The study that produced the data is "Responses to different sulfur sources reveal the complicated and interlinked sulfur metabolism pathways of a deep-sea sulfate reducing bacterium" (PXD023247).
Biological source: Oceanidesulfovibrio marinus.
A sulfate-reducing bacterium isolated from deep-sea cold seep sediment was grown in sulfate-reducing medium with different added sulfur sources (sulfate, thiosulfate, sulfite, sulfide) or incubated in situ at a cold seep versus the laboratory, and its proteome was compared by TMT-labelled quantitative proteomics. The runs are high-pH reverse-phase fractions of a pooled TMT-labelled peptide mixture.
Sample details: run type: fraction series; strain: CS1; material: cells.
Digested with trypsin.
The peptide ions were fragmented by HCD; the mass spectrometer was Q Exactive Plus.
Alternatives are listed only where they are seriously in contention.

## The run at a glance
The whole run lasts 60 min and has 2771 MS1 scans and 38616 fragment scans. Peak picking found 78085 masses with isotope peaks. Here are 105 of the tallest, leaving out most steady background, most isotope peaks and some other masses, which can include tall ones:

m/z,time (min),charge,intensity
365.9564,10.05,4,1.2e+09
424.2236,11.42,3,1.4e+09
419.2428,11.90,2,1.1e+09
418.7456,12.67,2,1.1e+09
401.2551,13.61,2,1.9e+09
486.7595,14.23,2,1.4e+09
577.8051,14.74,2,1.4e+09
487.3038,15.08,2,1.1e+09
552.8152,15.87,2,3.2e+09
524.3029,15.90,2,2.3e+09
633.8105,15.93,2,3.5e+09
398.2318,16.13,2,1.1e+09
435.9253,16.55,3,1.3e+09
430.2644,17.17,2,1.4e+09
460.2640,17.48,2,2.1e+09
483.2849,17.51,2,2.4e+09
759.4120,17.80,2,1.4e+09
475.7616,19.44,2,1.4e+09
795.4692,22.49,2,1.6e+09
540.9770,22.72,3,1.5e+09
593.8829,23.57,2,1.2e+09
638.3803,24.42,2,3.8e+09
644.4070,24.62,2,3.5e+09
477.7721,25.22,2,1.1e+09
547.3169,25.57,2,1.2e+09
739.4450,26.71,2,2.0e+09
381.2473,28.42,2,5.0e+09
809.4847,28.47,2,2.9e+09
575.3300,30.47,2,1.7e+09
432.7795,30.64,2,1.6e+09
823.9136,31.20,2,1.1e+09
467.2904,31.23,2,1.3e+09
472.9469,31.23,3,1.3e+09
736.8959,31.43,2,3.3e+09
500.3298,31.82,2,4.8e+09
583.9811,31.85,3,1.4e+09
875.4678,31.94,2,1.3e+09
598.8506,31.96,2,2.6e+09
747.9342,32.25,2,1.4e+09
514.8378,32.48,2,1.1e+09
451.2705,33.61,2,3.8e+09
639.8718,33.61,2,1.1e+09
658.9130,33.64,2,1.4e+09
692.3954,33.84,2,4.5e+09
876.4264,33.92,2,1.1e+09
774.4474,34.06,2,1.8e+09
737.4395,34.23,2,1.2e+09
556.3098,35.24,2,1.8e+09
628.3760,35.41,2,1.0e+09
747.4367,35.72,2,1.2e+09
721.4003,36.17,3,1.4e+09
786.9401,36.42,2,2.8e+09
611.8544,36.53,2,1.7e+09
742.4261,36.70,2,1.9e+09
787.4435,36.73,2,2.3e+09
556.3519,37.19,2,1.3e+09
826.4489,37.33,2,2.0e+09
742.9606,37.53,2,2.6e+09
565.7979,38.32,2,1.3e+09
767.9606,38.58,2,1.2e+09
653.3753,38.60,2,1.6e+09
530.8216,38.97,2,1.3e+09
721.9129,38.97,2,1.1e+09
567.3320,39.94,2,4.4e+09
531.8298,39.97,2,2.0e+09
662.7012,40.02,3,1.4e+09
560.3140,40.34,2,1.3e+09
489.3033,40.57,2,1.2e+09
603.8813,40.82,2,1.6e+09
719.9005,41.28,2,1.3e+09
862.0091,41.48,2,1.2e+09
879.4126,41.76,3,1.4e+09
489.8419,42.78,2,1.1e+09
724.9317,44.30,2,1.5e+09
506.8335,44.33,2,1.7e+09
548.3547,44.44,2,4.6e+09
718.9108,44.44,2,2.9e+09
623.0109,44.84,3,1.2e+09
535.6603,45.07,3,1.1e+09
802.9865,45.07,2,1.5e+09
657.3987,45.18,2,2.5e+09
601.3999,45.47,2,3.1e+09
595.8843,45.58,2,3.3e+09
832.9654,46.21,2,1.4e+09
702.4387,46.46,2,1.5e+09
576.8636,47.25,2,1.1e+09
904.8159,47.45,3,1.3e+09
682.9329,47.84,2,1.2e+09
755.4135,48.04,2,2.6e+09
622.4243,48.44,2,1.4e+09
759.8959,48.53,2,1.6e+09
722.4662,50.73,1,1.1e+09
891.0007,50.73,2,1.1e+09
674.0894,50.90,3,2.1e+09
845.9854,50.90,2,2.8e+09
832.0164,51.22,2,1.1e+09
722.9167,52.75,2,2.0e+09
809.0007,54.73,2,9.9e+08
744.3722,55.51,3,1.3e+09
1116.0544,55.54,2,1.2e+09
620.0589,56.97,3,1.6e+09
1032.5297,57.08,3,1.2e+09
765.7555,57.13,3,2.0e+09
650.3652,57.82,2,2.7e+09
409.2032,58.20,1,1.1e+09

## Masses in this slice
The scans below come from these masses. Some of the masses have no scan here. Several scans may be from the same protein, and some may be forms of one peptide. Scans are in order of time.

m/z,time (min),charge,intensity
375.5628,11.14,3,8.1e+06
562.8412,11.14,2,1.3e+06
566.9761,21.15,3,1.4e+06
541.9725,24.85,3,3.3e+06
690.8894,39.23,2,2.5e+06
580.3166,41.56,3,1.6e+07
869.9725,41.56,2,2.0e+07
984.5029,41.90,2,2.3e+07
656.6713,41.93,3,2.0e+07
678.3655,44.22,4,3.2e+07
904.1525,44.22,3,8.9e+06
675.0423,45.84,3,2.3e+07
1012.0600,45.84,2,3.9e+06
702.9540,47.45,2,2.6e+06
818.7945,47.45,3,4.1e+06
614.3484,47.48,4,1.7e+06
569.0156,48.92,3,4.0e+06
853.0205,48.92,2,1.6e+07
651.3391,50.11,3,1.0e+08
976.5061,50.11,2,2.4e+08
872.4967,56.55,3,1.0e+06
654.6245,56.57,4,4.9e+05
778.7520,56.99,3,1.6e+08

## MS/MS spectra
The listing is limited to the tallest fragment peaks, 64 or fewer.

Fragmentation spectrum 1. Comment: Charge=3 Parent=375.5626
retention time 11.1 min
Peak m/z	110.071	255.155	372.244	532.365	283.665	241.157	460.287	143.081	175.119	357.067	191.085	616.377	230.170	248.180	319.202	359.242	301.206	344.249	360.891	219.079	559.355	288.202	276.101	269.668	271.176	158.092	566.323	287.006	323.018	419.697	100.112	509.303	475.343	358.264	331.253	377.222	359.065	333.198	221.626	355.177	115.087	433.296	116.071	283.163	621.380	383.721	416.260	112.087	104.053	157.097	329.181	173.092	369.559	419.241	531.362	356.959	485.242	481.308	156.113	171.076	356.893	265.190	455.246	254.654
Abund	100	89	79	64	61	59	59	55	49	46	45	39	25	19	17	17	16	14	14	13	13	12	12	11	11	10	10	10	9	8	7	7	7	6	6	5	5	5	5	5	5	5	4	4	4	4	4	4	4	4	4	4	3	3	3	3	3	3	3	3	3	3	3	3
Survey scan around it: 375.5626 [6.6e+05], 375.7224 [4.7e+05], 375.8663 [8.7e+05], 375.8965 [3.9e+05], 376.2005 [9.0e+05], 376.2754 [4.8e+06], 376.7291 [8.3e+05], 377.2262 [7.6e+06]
Assigned peaks: 110.071: immonium H; 255.155: b3++; 372.244: b2; 283.665: b4++; 460.287: y4; 175.119: y1; 616.377: y6; 230.170: whole tag; 359.242: y3; 301.206: b1; 344.249: a2; 559.355: y5; 288.202: y2; 271.176: y2-NH3; 158.092: y1-NH3; 566.323: b4; 509.303: b3; 377.222: y7++; 333.198: b5++; 383.721: b6++; 112.087: immonium R-NH3; 157.097: internal GV; 329.181: internal GVTA; 173.092: internal TA; 369.559: p-H2O+++; 419.241: b7++; 481.308: a3
Candidates, best first:
#1 (tmt)-AAHGVTAIR (prob. 99%)
Source protein: UDP-N-acetylglucosamine 1-carboxyvinyltransferase (murA, A0ABX6NIE7)

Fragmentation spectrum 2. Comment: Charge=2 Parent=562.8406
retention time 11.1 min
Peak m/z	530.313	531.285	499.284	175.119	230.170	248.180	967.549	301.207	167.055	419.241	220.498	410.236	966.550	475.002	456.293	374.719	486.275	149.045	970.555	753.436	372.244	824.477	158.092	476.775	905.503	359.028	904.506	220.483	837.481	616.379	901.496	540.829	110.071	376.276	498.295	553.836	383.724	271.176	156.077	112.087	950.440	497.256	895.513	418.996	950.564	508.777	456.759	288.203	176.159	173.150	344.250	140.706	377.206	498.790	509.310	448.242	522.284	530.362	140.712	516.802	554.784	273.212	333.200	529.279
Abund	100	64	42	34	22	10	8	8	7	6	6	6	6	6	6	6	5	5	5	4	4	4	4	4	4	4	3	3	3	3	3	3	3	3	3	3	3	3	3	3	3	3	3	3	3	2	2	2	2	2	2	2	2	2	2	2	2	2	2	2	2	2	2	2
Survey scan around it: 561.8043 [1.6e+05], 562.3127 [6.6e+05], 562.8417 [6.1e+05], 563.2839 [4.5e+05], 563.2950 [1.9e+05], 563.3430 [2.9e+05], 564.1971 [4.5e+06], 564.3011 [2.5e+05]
Same neutral mass as scan 1, at another charge and at about the same time. Shared peaks include scan 1's b2, b3, b5++, b6++, b7++, y1, y2 and y6.
Assigned peaks: 175.119: y1; 230.170: whole tag; 301.207: b1; 419.241: b7++; 410.236: b7-H2O++; 374.719: b6-H2O++; 753.436: y7; 372.244: b2; 824.477: y8; 158.092: y1-NH3; 837.481: b7; 616.379: y6; 110.071: immonium H; 553.836: p-H2O++; 383.724: b6++; 271.176: y2-NH3; 112.087: immonium R-NH3; 950.564: b8; 288.203: y2; 344.250: a2; 509.310: b3; 273.212: a1; 333.200: b5++
Candidates, best first:
#1 (tmt)-AAHGVTAIR (prob. 99%)
Source protein: UDP-N-acetylglucosamine 1-carboxyvinyltransferase (murA, A0ABX6NIE7)

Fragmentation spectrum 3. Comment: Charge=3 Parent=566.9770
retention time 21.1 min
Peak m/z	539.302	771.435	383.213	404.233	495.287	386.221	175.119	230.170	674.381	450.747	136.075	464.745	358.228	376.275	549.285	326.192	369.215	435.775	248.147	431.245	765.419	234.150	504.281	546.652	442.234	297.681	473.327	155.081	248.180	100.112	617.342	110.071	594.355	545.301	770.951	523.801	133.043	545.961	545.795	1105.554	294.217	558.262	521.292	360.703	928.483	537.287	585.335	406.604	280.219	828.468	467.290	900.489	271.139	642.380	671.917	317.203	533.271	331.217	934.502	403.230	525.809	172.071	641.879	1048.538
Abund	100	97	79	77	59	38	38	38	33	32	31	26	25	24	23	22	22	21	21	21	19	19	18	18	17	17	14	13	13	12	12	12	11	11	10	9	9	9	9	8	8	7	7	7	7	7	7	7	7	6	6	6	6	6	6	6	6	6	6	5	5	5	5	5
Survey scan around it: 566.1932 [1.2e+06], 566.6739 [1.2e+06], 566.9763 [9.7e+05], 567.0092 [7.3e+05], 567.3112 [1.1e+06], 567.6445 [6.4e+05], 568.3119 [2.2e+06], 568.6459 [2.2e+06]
Assigned peaks: 771.435: y7; 383.213: b5++; 495.287: b2; 386.221: y7++; 175.119: y1; 230.170: whole tag; 674.381: y6; 136.075: immonium Y; 464.745: b6++; 358.228: b1; 326.192: b4++; 369.215: internal PGIT; 248.147: b2++; 765.419: b5; 504.281: y4; 297.681: b3++; 155.081: internal PG; 110.071: immonium H; 594.355: b3; 1105.554: y10; 928.483: b6; 467.290: a2; 900.489: a6; 271.139: internal VGN; 533.271: b8-NH3++; 934.502: y8; 403.230: y3; 172.071: internal GN; 1048.538: y9
Candidates, best first:
#1 (tmt)-QHVGNYPGITVER (prob. 99%)
Source protein: Ferrous iron transport protein B (feoB, A0ABX6NGD5)

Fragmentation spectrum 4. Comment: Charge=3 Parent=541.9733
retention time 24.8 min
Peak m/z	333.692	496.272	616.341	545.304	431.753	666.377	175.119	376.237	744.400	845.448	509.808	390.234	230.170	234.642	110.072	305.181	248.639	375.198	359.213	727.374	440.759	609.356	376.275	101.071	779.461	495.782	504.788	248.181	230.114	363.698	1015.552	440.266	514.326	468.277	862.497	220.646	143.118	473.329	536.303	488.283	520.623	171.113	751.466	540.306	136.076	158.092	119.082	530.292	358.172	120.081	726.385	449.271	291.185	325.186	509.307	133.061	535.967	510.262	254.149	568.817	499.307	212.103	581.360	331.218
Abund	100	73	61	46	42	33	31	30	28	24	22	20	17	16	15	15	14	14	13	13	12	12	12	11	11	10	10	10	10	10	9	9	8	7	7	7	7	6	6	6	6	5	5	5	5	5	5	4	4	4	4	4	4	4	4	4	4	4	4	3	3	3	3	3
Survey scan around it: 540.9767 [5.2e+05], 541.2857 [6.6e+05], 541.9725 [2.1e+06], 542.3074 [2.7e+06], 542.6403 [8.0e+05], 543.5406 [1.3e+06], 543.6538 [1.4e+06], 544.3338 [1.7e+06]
Assigned peaks: 333.692: b4++; 496.272: b2; 616.341: y6; 545.304: y5; 431.753: b6-H2O++; 666.377: b4; 175.119: y1; 744.400: y7; 845.448: y8; 390.234: b5++; 230.170: whole tag; 110.072: immonium H; 305.181: b3++; 248.639: b2++; 375.198: y3; 359.213: b1; 727.374: y7-NH3; 440.759: b6++; 609.356: b3; 101.071: immonium Q; 779.461: b5; 495.782: b7-H2O++; 504.788: b7++; 230.114: internal TQ; 363.698: y7-H2O++; 1015.552: y10; 468.277: a2; 862.497: b6-H2O; 143.118: internal LG-CO; 536.303: p-H2O+++ 13C; 488.283: y4; 171.113: internal LG; 751.466: a5; 540.306: b8++; 158.092: y1-NH3; 358.172: y3-NH3; 726.385: y7-H2O; 535.967: p-H2O+++; 568.817: b9++; 212.103: internal TQ-H2O; 581.360: a3; 331.218: a1
Candidates, best first:
#1 (tmt)-EHLGLTQAGLAER (prob. 99%)
Source protein: Transcriptional regulator (DQK91_08735, A0A6P1ZJ02)

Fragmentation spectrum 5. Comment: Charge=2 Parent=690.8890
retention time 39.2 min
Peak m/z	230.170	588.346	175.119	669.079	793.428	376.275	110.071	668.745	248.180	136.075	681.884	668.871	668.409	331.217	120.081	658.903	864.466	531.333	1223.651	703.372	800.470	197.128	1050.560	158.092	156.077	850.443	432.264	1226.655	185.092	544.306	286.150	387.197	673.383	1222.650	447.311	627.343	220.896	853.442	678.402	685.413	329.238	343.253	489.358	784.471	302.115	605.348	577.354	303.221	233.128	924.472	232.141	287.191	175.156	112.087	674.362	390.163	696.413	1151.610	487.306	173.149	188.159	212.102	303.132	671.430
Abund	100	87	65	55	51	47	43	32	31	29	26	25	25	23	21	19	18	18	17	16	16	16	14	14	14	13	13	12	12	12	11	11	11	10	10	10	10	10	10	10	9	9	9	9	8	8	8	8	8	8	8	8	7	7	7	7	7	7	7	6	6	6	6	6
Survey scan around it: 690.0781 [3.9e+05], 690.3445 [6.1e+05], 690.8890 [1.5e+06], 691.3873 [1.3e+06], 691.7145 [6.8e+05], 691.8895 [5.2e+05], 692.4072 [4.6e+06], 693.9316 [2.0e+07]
Assigned peaks: 230.170: whole tag; 588.346: y6; 175.119: y1; 793.428: b5; 681.884: p-H2O++; 331.217: b1; 120.081: immonium F; 864.466: b6; 531.333: b3; 703.372: y7; 1050.560: y10; 158.092: y1-NH3; 850.443: y8; 432.264: b2; 286.150: y3-NH3; 387.197: y4-NH3; 678.402: b4; 303.221: a1; 112.087: immonium R-NH3
Candidates, best first:
#1 (tmt)-TTVFN(deam)AITGAR (prob. 99%)
Source protein: Ferrous iron transport protein B (feoB, A0ABX6NGD5)

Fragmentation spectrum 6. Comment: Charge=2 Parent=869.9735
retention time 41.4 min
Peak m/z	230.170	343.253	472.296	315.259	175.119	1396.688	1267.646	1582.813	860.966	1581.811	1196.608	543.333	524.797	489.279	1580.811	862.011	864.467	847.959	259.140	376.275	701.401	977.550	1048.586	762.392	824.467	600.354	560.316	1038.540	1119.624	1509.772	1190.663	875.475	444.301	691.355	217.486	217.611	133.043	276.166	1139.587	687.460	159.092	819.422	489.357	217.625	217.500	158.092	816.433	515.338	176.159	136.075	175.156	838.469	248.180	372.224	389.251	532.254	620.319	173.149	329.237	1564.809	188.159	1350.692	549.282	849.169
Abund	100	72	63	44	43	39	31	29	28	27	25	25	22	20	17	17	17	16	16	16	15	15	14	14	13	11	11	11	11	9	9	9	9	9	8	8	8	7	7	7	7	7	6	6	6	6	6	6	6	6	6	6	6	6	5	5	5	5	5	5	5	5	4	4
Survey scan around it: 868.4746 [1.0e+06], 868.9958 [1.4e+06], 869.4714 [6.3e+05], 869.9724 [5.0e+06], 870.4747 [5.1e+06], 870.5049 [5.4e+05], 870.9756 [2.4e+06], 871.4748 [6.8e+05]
Assigned peaks: 230.170: whole tag; 343.253: b1; 472.296: b2; 315.259: a1; 175.119: y1; 1396.688: y13; 1267.646: y12; 860.966: p-H2O++; 1196.608: y11; 543.333: b3; 864.467: b6; 259.140: y2-NH3; 701.401: b5; 977.550: b7; 1048.586: b8; 762.392: y7; 600.354: b4; 1038.540: y9; 1119.624: b9; 1190.663: b10; 875.475: y8; 444.301: a2; 691.355: y6; 133.043: immonium C(cam); 276.166: y2; 1139.587: y10; 158.092: y1-NH3; 515.338: a3; 136.075: immonium Y; 372.224: y3-NH3; 389.251: y3; 532.254: y4-NH3; 620.319: y5; 1564.809: b13; 1350.692: b11; 549.282: y4
Candidates, best first:
#1 (tmt)-IEAGTYLAAAC(cam)ITR (prob. 99%)
Source protein: UDP-N-acetylglucosamine 1-carboxyvinyltransferase (murA, A0ABX6NIE7)

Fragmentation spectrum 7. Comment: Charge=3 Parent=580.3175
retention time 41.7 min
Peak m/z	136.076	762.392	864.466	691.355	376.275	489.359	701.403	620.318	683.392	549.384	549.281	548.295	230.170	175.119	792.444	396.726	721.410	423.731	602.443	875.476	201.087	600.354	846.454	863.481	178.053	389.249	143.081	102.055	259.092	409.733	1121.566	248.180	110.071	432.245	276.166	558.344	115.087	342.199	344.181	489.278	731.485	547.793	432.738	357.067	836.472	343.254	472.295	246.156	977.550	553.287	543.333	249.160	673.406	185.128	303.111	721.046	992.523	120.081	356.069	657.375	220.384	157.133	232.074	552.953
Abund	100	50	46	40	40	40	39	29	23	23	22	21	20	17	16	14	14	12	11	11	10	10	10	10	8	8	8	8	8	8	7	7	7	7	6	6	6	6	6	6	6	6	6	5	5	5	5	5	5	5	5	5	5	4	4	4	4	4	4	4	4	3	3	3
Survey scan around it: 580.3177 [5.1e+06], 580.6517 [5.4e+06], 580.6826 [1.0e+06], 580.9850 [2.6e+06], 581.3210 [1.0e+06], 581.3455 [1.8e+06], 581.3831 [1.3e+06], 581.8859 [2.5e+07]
Same neutral mass as scan 6, in a different charge state and at about the same time. Shared peaks include that scan's y1, y2, y3, y4, y5, y6, y7 and y8.
Assigned peaks: 136.076: immonium Y; 762.392: y7; 864.466: b6; 691.355: y6; 701.403: b5; 620.318: y5; 683.392: b5-H2O; 549.281: y4; 230.170: whole tag; 175.119: y1; 875.476: y8; 201.087: internal EA; 600.354: b4; 846.454: b6-H2O; 389.249: y3; 143.081: internal AA; 102.055: immonium E; 1121.566: y10-H2O; 276.166: y2; 115.087: internal AA-CO; 836.472: a6; 343.254: b1; 472.295: b2; 977.550: b7; 543.333: b3; 673.406: a5; 185.128: internal LA; 303.111: internal AAC(cam); 157.133: internal LA-CO; 232.074: internal AC(cam)
Candidates, best first:
#1 (tmt)-IEAGTYLAAAC(cam)ITR (prob. 99%)
Source protein: UDP-N-acetylglucosamine 1-carboxyvinyltransferase (murA, A0ABX6NIE7)

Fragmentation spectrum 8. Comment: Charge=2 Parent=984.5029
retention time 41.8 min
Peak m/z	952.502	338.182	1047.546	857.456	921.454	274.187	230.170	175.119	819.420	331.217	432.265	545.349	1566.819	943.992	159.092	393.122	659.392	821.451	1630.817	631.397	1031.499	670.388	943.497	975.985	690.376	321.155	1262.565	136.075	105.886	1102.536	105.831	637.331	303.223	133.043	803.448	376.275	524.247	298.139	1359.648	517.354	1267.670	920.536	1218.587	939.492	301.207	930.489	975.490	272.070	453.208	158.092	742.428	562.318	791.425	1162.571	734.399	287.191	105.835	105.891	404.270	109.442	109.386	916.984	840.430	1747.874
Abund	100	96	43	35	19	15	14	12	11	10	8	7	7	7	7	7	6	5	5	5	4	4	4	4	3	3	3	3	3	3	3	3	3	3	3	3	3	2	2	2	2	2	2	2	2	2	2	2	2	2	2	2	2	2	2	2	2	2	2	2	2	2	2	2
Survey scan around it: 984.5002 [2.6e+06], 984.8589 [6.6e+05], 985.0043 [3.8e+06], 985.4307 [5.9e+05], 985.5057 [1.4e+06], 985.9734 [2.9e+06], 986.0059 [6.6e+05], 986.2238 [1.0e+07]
Assigned peaks: 952.502: p-CH4SO++; 338.182: y2; 1047.546: y9; 857.456: b6-CH4SO; 921.454: b6; 230.170: whole tag; 175.119: y1; 331.217: b1; 432.265: b2; 545.349: b3; 1566.819: b13-CH4SO; 659.392: b4; 821.451: y7; 1630.817: b13; 631.397: a4; 975.985: p-NH3++; 321.155: y2-NH3; 136.075: immonium Y; 637.331: y5; 303.223: a1; 524.247: y4; 298.139: internal PEA; 1359.648: y12-CH4SO; 517.354: a3; 1267.670: b10-CH4SO; 1218.587: b9; 975.490: p-H2O++; 453.208: y3; 158.092: y1-NH3; 742.428: b5-CH4SO; 1162.571: y10; 404.270: a2
Candidates, best first:
#1 (tmt)-TTLNM(ox)DPEAIIADYR (prob. 99%)
Source protein: Ferrous iron transport protein B (feoB, A0ABX6NGD5)

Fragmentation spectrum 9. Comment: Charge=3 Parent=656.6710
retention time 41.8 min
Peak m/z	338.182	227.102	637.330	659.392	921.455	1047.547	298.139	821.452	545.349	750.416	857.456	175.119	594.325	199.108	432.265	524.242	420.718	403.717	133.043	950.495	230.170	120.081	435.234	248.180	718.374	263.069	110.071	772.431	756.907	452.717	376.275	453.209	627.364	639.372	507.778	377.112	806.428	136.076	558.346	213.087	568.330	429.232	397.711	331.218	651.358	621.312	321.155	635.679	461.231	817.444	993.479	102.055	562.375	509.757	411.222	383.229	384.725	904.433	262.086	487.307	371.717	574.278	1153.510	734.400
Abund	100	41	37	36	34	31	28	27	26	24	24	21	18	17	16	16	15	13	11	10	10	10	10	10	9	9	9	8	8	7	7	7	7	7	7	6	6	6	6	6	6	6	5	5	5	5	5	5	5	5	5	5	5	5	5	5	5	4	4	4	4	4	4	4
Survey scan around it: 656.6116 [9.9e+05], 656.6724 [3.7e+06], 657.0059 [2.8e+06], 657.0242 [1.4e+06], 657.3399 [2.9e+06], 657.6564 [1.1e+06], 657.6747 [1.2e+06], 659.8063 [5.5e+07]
The same neutral mass as scan 8, at another charge and at about the same time. Recurring here: scan 8's b6, y1, y2, y3, y4, y5, y7 and y9.
Assigned peaks: 338.182: y2; 227.102: internal PE; 637.330: y5; 659.392: b4; 921.455: b6; 1047.547: y9; 298.139: internal PEA; 821.452: y7; 545.349: b3; 750.416: y6; 857.456: b6-CH4SO; 175.119: y1; 199.108: internal PE-CO; 432.265: b2; 524.242: y4; 950.495: y8; 230.170: whole tag; 263.069: internal M(ox)D; 453.209: y3; 377.112: internal NM(ox)D; 806.428: b5; 136.076: immonium Y; 213.087: internal DP; 331.218: b1; 321.155: y2-NH3; 102.055: immonium E; 411.222: internal PEAI; 904.433: b6-NH3; 262.086: internal NM(ox)
Candidates, best first:
#1 (tmt)-TTLNM(ox)DPEAIIADYR (prob. 99%)
Source protein: Ferrous iron transport protein B (feoB, A0ABX6NGD5)

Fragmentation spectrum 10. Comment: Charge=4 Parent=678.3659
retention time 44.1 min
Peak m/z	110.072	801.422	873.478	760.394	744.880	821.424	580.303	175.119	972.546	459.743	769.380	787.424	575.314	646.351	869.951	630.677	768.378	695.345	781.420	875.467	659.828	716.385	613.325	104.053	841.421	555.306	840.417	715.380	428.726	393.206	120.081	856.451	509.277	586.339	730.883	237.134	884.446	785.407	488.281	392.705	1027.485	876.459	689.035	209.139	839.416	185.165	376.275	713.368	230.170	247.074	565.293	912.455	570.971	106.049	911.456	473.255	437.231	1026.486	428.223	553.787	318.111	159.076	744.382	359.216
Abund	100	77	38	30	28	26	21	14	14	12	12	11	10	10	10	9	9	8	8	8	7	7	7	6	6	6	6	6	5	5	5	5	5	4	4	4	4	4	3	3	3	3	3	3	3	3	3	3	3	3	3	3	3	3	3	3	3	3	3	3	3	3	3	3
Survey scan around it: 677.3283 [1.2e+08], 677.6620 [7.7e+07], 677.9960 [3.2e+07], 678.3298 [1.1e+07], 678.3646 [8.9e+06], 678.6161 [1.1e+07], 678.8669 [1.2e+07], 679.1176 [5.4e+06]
Assigned peaks: 110.072: immonium H; 801.422: b12++; 873.478: y8; 760.394: y7; 744.880: b11++; 821.424: b5; 580.303: b13+++; 175.119: y1; 972.546: y9; 575.314: y5; 646.351: y6; 869.951: b13++; 630.677: y17+++; 695.345: b10++; 659.828: b9++; 613.325: b14+++; 555.306: y10++; 428.726: y8-NH3++; 856.451: y8-NH3; 237.134: internal HV; 488.281: y4; 689.035: b16+++; 209.139: internal HV-CO; 230.170: whole tag; 553.787: b7++; 159.076: internal AS; 359.216: b1
Candidates, best first:
#1 (tmt)-EYLADERPDAVIHVLNASALER (prob. 99%)
Source protein: Ferrous iron transport protein B (feoB, A0ABX6NGD5)
Probable co-eluting peptide: (tmt)-DQLESAMDAAGFQNFR (3+), giving 473.255: b2; 586.339: b3; 715.380: b4; 768.378: y6; 839.416: y7

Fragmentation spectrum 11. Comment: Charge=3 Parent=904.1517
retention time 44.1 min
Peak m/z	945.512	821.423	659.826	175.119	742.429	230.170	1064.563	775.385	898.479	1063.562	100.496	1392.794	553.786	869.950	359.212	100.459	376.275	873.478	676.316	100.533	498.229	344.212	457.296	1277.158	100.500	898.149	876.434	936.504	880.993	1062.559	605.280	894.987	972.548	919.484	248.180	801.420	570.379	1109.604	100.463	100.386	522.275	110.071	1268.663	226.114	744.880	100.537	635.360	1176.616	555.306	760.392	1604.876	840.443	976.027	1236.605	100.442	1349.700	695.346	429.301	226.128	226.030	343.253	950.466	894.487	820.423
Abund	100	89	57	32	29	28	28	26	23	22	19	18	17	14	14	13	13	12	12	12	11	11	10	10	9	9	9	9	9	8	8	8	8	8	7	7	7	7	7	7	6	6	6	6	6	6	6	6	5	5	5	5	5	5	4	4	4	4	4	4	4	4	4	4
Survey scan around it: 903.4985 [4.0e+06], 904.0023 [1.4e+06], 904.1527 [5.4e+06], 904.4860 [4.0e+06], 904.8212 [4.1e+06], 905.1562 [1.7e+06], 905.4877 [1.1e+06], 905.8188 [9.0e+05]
The same neutral mass as scan 10, at another charge and at about the same time. Recurring here: scan 10's b11++, b12++, b13++, y1, y7, y8, y9 and y10++.
Assigned peaks: 945.512: y17++; 821.423: b5; 659.826: b9++; 175.119: y1; 230.170: whole tag; 898.479: p-NH3+++; 1392.794: y13; 553.786: b7++; 869.950: b13++; 359.212: b1; 873.478: y8; 498.229: internal DERP; 898.149: p-H2O+++; 936.504: y17-H2O++; 880.993: y16++; 972.548: y9; 919.484: b14++; 801.420: b12++; 1109.604: y10; 522.275: b2; 110.071: immonium H; 1268.663: b21++; 744.880: b11++; 635.360: b3; 1176.616: y21++; 555.306: y10++; 760.392: y7; 1604.876: y15; 976.027: b15++; 695.346: b10++; 950.466: b6
Candidates, best first:
#1 (tmt)-EYLADERPDAVIHVLNASALER (prob. 99%)
Source protein: Ferrous iron transport protein B (feoB, A0ABX6NGD5)

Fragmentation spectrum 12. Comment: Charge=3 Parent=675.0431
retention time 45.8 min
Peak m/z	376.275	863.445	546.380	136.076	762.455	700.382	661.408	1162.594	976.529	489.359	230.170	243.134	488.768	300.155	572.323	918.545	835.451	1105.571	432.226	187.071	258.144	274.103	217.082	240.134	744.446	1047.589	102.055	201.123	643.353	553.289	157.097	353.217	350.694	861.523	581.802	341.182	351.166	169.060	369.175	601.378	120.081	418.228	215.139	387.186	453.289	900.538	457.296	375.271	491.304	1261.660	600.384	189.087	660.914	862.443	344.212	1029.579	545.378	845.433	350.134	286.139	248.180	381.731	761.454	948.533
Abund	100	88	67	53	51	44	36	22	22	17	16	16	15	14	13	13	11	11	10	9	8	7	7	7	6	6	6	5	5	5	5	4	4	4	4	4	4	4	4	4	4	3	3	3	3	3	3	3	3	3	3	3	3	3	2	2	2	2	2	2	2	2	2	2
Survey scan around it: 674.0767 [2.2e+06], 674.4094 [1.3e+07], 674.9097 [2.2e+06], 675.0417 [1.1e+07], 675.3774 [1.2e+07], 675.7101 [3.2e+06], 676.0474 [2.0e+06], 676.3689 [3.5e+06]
Assigned peaks: 376.275: y1; 863.445: b6; 546.380: y3; 136.076: immonium Y; 762.455: y5; 700.382: b5; 661.408: y4; 1162.594: b9; 976.529: b7; 489.359: y2; 230.170: whole tag; 243.134: internal IE; 300.155: internal LDA; 572.323: b3; 918.545: y7; 835.451: a6; 1105.571: b8; 187.071: internal DA; 258.144: internal GVT; 274.103: internal TDG; 217.082: internal TD; 240.134: internal GVT-H2O; 744.446: y5-H2O; 1047.589: y8; 102.055: immonium E; 201.123: internal VT; 157.097: internal GV; 861.523: y6; 215.139: internal IE-CO; 387.186: internal EGVT; 900.538: y7-H2O; 457.296: b2; 1261.660: b10; 189.087: internal TD-CO; 344.212: b1; 1029.579: y8-H2O; 845.433: b6-H2O; 286.139: internal EGV; 381.731: y5++; 948.533: a7
Candidates, best first:
#1 (tmt)-NLDAGYIEGVTDGLK(tmt) (prob. 99%)
Source protein: UDP-N-acetylglucosamine 1-carboxyvinyltransferase (murA, A0ABX6NIE7)

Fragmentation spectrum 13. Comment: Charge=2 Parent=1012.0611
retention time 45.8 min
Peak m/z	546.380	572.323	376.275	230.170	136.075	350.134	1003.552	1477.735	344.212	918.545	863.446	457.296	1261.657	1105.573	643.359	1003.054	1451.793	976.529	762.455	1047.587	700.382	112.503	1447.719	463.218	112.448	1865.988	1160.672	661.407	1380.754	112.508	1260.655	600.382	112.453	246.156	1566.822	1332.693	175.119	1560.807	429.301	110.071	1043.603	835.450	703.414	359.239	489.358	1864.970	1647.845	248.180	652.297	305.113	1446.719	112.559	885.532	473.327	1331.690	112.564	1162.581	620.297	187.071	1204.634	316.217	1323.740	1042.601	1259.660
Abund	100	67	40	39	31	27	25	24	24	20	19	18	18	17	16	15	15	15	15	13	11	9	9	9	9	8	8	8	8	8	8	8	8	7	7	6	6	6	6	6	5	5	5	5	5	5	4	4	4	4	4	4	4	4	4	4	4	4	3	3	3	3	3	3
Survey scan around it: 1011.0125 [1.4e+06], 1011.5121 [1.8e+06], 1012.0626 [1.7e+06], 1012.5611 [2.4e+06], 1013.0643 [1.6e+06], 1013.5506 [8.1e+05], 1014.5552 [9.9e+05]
Same neutral mass as scan 12, at another charge and at about the same time. The peaks in common include that scan's b10, y1, y2, y3, y4, y5, y7 and y8.
Assigned peaks: 546.380: y3; 572.323: b3; 376.275: y1; 230.170: whole tag; 136.075: immonium Y; 1003.552: p-NH3++; 1477.735: b12; 344.212: b1; 918.545: y7; 863.446: b6; 457.296: b2; 1261.657: b10; 1105.573: b8; 643.359: b4; 1003.054: p-H2O++; 1451.793: y12; 976.529: b7; 762.455: y5; 1047.587: y8; 700.382: b5; 463.218: internal GYIE; 1160.672: y9; 661.407: y4; 1380.754: y11; 1566.822: y13; 429.301: a2; 835.450: a6; 489.358: y2; 1647.845: b14; 187.071: internal DA; 316.217: a1; 1323.740: y10
Candidates, best first:
#1 (tmt)-NLDAGYIEGVTDGLK(tmt) (prob. 99%)
Source protein: UDP-N-acetylglucosamine 1-carboxyvinyltransferase (murA, A0ABX6NIE7)

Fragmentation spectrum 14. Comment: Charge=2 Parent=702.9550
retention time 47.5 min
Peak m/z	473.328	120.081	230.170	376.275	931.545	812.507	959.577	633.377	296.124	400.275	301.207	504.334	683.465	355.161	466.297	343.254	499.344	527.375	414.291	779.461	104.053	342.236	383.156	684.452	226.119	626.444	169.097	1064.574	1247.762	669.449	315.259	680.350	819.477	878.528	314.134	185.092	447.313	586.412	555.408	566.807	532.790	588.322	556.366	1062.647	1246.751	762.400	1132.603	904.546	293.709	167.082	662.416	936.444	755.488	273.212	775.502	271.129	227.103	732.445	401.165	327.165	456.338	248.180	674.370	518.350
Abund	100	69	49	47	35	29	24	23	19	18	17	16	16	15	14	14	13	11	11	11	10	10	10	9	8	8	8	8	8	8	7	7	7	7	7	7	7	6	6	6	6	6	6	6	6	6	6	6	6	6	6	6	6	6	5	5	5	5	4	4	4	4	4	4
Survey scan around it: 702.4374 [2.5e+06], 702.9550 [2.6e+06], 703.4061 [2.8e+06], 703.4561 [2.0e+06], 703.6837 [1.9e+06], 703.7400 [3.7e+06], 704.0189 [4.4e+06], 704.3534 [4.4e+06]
Assigned peaks: 120.081: immonium F; 230.170: whole tag; 376.275: y1; 683.465: b5; 343.254: b1; 527.375: b3; 414.291: b2; 779.461: y6; 626.444: b4; 315.259: a1; 878.528: y7; 447.313: y2; 1062.647: y9; 518.350: y3
Candidates, best first:
#1 (tmt)-IALVGGFAAK(tmt) (prob. 99%)
Source protein: Ferrous iron transport protein B (feoB, A0ABX6NGD5)

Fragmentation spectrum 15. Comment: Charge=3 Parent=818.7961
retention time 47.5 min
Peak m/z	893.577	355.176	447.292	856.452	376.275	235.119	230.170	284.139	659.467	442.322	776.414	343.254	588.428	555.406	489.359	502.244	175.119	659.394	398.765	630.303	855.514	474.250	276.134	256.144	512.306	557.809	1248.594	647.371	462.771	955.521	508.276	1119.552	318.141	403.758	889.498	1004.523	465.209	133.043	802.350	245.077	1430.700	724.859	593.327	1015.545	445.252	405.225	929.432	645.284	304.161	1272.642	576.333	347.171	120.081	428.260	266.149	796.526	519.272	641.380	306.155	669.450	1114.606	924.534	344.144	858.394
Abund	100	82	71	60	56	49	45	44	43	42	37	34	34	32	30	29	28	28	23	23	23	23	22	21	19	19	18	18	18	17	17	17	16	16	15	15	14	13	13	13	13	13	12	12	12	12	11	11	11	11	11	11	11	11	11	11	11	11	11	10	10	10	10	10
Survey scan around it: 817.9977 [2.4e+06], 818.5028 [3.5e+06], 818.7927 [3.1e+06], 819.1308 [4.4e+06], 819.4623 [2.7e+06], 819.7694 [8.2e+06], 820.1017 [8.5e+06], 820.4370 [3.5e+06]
Assigned peaks: 893.577: y6; 447.292: y6++; 376.275: y1; 230.170: whole tag; 659.467: y4; 776.414: b6; 588.428: y3; 489.359: y2; 398.765: y5++; 1248.594: b10; 647.371: b5; 1119.552: b9; 889.498: b7; 1004.523: b8; 1430.700: b12-H2O; 405.225: internal PHAV; 576.333: b4; 120.081: immonium F; 796.526: y5; 306.155: internal PHA; 344.144: internal LDD
Candidates, best first:
#1 (tmt)-FGAAAELDDEVTIPHAVIK(tmt) (prob. 99%)
Source protein: Transcriptional regulator (DQK91_08735, A0A6P1ZJ02)

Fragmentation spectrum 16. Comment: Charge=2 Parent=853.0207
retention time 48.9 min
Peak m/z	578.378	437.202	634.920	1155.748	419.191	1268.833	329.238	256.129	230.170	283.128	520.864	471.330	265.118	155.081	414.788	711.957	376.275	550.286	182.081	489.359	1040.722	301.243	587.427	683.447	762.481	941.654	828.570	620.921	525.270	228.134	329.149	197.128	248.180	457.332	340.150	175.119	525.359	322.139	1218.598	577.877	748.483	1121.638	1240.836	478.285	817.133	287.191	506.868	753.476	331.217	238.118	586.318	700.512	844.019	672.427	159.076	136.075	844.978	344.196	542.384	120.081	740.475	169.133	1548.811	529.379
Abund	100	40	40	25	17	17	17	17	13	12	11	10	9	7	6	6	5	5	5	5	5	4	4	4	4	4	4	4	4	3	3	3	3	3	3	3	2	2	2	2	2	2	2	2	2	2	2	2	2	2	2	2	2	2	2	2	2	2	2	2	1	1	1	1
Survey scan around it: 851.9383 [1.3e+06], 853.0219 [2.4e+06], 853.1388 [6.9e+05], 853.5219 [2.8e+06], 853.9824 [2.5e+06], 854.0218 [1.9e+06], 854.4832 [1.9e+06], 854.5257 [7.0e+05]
Assigned peaks: 578.378: b6++; 437.202: y4; 634.920: b7++; 1155.748: b6; 419.191: y4-H2O; 1268.833: b7; 256.129: internal PGT; 230.170: whole tag; 283.128: y2; 520.864: b5++; 265.118: y2-H2O; 155.081: internal PG; 711.957: b9++; 550.286: y5; 182.081: y1; 1040.722: b5; 587.427: b1; 683.447: b8++; 762.481: b10++; 941.654: b4; 828.570: b3; 340.150: y3; 322.139: y3-H2O; 1240.836: a7; 753.476: b10-H2O++; 238.118: internal PGT-H2O; 700.512: b2; 844.019: p-H2O++; 159.076: internal GT; 136.075: immonium Y
Candidates, best first:
#1 (tmt)-K(tmt)LQLVDLPGTY (prob. 99%)
Source protein: Ferrous iron transport protein B (feoB, A0ABX6NGD5)

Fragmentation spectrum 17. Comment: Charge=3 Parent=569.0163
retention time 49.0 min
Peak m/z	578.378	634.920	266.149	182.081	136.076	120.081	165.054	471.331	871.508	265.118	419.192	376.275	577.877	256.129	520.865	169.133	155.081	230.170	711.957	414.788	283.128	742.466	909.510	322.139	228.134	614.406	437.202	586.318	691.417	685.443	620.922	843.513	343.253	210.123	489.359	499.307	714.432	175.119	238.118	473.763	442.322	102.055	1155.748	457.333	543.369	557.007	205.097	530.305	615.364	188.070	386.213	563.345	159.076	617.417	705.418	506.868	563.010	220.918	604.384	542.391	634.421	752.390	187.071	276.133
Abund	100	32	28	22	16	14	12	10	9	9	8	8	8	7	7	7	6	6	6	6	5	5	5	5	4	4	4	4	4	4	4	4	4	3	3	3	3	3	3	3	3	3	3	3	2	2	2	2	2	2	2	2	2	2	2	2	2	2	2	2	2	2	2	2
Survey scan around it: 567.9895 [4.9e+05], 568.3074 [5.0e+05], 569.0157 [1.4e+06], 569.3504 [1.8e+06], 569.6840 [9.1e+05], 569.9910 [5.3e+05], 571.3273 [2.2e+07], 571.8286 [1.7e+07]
The same neutral mass as scan 16, at another charge and at about the same time. Shared peaks include that scan's b5++, b6, b6++, b7++, b9++, y1, y2 and y4.
Assigned peaks: 578.378: b6++; 634.920: b7++; 182.081: y1; 136.076: immonium Y; 471.331: b4++; 265.118: y2-H2O; 419.192: y4-H2O; 256.129: internal PGT; 520.865: b5++; 155.081: internal PG; 230.170: whole tag; 711.957: b9++; 414.788: b3++; 283.128: y2; 322.139: y3-H2O; 437.202: y4; 238.118: internal PGT-H2O; 1155.748: b6; 563.345: p-H2O+++ 13C; 159.076: internal GT; 563.010: p-H2O+++
Candidates, best first:
#1 (tmt)-K(tmt)LQLVDLPGTY (prob. 99%)
Source protein: Ferrous iron transport protein B (feoB, A0ABX6NGD5)

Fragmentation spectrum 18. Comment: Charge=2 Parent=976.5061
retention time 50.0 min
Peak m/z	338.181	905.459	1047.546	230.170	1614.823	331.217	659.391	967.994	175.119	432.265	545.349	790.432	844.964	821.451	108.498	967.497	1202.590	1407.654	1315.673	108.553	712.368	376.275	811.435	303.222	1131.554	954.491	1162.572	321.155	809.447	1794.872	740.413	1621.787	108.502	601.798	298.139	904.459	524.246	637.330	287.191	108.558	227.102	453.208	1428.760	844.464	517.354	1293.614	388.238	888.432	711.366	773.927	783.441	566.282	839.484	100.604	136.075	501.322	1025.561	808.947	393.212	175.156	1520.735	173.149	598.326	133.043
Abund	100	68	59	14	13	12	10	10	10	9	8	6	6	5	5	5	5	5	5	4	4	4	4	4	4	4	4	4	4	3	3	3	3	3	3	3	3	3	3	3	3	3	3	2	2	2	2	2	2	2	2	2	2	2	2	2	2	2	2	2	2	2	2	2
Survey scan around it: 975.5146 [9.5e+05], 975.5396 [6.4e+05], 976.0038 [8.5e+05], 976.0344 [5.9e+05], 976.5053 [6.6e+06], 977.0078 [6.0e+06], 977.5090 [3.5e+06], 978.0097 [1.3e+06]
Relative to scan 9, this peptide measures about 15.99 Da lighter. The peaks in common include scan 9's b4, y1, y2, y3, y4, y5, y7 and y9. Shifted by that mass: that scan's b5 to 790.432, b6 to 905.459.
Assigned peaks: 338.181: y2; 905.459: b6; 1047.546: y9; 230.170: whole tag; 1614.823: b13; 331.217: b1; 659.391: b4; 967.994: p-NH3++; 175.119: y1; 432.265: b2; 545.349: b3; 790.432: b5; 821.451: y7; 967.497: p-H2O++; 1202.590: b9; 1407.654: y12; 1315.673: b10; 303.222: a1; 1131.554: b8; 1162.572: y10; 321.155: y2-NH3; 1621.787: y14; 298.139: internal PEA; 524.246: y4; 637.330: y5; 227.102: internal PE; 453.208: y3; 1428.760: b11; 517.354: a3; 1293.614: y11; 888.432: b6-NH3; 136.075: immonium Y; 1520.735: y13
Candidates, best first:
#1 (tmt)-TTLNMDPEAIIADYR (prob. 99%)
Source protein: Ferrous iron transport protein B (feoB, A0ABX6NGD5)

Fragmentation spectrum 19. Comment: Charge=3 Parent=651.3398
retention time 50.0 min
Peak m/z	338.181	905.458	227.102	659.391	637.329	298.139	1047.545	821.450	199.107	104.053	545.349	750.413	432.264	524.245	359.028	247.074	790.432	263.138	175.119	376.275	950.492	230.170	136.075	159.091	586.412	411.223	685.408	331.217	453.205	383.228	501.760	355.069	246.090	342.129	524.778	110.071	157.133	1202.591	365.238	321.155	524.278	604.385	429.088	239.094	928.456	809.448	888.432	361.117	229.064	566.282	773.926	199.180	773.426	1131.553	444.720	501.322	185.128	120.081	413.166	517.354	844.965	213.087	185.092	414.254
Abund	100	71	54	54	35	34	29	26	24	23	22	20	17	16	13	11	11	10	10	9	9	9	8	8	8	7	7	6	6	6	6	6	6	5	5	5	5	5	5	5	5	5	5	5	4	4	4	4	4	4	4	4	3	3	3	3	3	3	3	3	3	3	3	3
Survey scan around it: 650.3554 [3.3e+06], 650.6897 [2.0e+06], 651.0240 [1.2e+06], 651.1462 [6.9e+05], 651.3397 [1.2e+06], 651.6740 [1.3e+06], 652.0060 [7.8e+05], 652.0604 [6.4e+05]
The same neutral mass as scan 18, at another charge and at about the same time. Shared peaks include that scan's b9, y1, y2, y3, y4, y5, y7 and y9.
Assigned peaks: 338.181: y2; 905.458: b6; 227.102: internal PE; 659.391: b4; 637.329: y5; 298.139: internal PEA; 1047.545: y9; 821.450: y7; 199.107: internal PE-CO; 104.053: immonium M; 545.349: b3; 750.413: y6; 432.264: b2; 524.245: y4; 247.074: internal MD; 790.432: b5; 175.119: y1; 950.492: y8; 230.170: whole tag; 136.075: immonium Y; 411.223: internal PEAI; 331.217: b1; 453.205: y3; 246.090: internal NM; 342.129: internal DPE; 524.778: y9++ 13C; 157.133: internal AI-CO; 1202.591: b9; 321.155: y2-NH3; 524.278: y9++; 888.432: b6-NH3; 361.117: internal NMD; 1131.553: b8; 185.128: internal AI; 413.166: internal DPEA; 517.354: a3; 213.087: internal DP; 185.092: internal DP-CO; 414.254: b2-H2O
Candidates, best first:
#1 (tmt)-TTLNMDPEAIIADYR (prob. 99%)
Source protein: Ferrous iron transport protein B (feoB, A0ABX6NGD5)

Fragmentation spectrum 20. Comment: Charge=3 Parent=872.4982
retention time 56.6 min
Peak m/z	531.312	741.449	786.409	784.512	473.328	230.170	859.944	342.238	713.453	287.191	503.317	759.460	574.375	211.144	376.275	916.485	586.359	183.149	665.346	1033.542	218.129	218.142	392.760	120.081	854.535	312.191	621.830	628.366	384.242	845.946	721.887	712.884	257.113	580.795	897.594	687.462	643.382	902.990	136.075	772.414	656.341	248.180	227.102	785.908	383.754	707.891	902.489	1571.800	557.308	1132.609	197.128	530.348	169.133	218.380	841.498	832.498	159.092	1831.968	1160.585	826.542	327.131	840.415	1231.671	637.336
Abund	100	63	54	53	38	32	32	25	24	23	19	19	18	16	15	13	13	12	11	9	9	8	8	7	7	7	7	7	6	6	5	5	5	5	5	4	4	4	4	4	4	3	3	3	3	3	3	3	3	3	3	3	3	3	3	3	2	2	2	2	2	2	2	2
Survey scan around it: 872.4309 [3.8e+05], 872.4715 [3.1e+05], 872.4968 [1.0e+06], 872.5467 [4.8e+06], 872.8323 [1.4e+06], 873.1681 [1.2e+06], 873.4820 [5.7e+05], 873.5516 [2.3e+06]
Assigned peaks: 786.409: b11++; 784.512: y5; 473.328: y2; 230.170: whole tag; 859.944: b12++; 574.375: y3; 376.275: y1; 916.485: b13++; 665.346: b9++; 392.760: y5++; 120.081: immonium F; 312.191: internal PIT; 621.830: b8++; 384.242: y5-NH3++; 721.887: b10++; 712.884: b10-H2O++; 897.594: y6; 687.462: y4; 656.341: b9-H2O++; 383.754: y5-H2O++; 1571.800: b11; 557.308: b7++; 1831.968: b13
Candidates, best first:
#1 (tmt)-ERQDELIESLEFLPITPK(tmt) (prob. 99%)
Source protein: IclR family transcriptional regulator (E8L03_00910, A0ABX6NAF1)

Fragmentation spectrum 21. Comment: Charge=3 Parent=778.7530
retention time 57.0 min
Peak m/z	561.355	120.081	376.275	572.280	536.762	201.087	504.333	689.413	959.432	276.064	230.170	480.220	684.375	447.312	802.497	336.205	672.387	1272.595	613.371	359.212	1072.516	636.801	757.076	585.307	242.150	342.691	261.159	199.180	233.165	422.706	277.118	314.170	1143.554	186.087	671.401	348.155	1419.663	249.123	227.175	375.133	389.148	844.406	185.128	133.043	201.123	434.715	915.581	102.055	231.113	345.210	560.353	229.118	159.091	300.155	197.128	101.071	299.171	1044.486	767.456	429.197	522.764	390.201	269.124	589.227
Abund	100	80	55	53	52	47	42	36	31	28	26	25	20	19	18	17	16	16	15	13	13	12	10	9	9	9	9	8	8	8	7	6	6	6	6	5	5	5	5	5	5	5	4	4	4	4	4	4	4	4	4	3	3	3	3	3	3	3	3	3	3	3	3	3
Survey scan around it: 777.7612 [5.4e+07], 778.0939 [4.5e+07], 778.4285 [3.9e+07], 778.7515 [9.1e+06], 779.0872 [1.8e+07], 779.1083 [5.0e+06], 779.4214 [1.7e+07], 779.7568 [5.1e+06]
Assigned peaks: 561.355: y4; 120.081: immonium F; 376.275: y1; 201.087: internal AE; 504.333: y3; 689.413: y5; 959.432: b6; 276.064: internal C(cam)D; 230.170: whole tag; 684.375: b4; 447.312: y2; 802.497: y6; 672.387: y5-NH3; 1272.595: b9; 359.212: b1; 1072.516: b7; 585.307: b3; 242.150: internal IQ; 261.159: internal FL; 199.180: internal LI-CO; 233.165: internal FL-CO; 277.118: internal EF; 314.170: internal LAE; 1143.554: b8; 186.087: internal QG; 348.155: internal AEF; 1419.663: b10; 249.123: internal EF-CO; 227.175: internal LI; 375.133: internal VC(cam)D; 389.148: internal EVC(cam); 844.406: b5; 185.128: internal LA; 133.043: immonium C(cam); 201.123: internal EV-CO; 915.581: y7; 102.055: immonium E; 345.210: y5++; 229.118: internal EV; 300.155: internal DLA; 101.071: immonium Q; 299.171: internal IQG; 429.197: internal DLAE; 390.201: internal EFL
Candidates, best first:
#1 (tmt)-EPEVC(cam)DLAEFLIQGGAK(tmt) (prob. 99%)
Source protein: UDP-N-acetylglucosamine 1-carboxyvinyltransferase (murA, A0ABX6NIE7)

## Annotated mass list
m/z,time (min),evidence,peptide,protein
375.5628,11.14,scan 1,(tmt)-AAHGVTAIR,murA
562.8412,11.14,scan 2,(tmt)-AAHGVTAIR,murA
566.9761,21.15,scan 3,(tmt)-QHVGNYPGITVER,feoB
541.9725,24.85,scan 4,(tmt)-EHLGLTQAGLAER,Transcriptional regulator (A0A6P1ZJ02)
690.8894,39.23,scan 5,(tmt)-TTVFN(deam)AITGAR,feoB
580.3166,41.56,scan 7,(tmt)-IEAGTYLAAAC(cam)ITR,murA
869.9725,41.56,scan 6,(tmt)-IEAGTYLAAAC(cam)ITR,murA
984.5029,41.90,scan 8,(tmt)-TTLNM(ox)DPEAIIADYR,feoB
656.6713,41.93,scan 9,(tmt)-TTLNM(ox)DPEAIIADYR,feoB
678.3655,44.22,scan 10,(tmt)-EYLADERPDAVIHVLNASALER,feoB
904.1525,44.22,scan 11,(tmt)-EYLADERPDAVIHVLNASALER,feoB
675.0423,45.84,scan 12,(tmt)-NLDAGYIEGVTDGLK(tmt),murA
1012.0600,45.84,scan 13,(tmt)-NLDAGYIEGVTDGLK(tmt),murA
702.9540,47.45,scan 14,(tmt)-IALVGGFAAK(tmt),feoB
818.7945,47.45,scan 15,(tmt)-FGAAAELDDEVTIPHAVIK(tmt),Transcriptional regulator (A0A6P1ZJ02)
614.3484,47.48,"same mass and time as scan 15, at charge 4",(tmt)-FGAAAELDDEVTIPHAVIK(tmt),Transcriptional regulator (A0A6P1ZJ02)
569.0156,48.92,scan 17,(tmt)-K(tmt)LQLVDLPGTY,feoB
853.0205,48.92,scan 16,(tmt)-K(tmt)LQLVDLPGTY,feoB
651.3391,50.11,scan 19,(tmt)-TTLNMDPEAIIADYR,feoB
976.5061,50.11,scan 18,(tmt)-TTLNMDPEAIIADYR,feoB
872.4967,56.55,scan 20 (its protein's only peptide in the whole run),(tmt)-ERQDELIESLEFLPITPK(tmt),IclR family transcriptional regulator (A0ABX6NAF1) (rests on one peptide)
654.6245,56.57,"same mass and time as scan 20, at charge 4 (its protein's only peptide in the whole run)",(tmt)-ERQDELIESLEFLPITPK(tmt),IclR family transcriptional regulator (A0ABX6NAF1) (rests on one peptide)
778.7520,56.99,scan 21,(tmt)-EPEVC(cam)DLAEFLIQGGAK(tmt),murA

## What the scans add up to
- Scans 1, 2, 6, 7, 12, 13 and 21: 4 peptides of UDP-N-acetylglucosamine 1-carboxyvinyltransferase (murA, A0ABX6NIE7). These scans cover residues 138-152, 188-204, 236-249 and 384-392 of its 420 residues.
- Scans 3, 5, 8, 9, 10, 11, 14, 16, 17, 18 and 19: 6 peptides of Ferrous iron transport protein B (feoB, A0ABX6NGD5). These scans cover residues 18-41, 52-62, 76-97, 247-261 and 629-638 of its 731 residues.
- Scans 4 and 15: 2 peptides of Transcriptional regulator (DQK91_08735, A0A6P1ZJ02). These scans cover residues 36-54 and 69-81 of its 120 residues.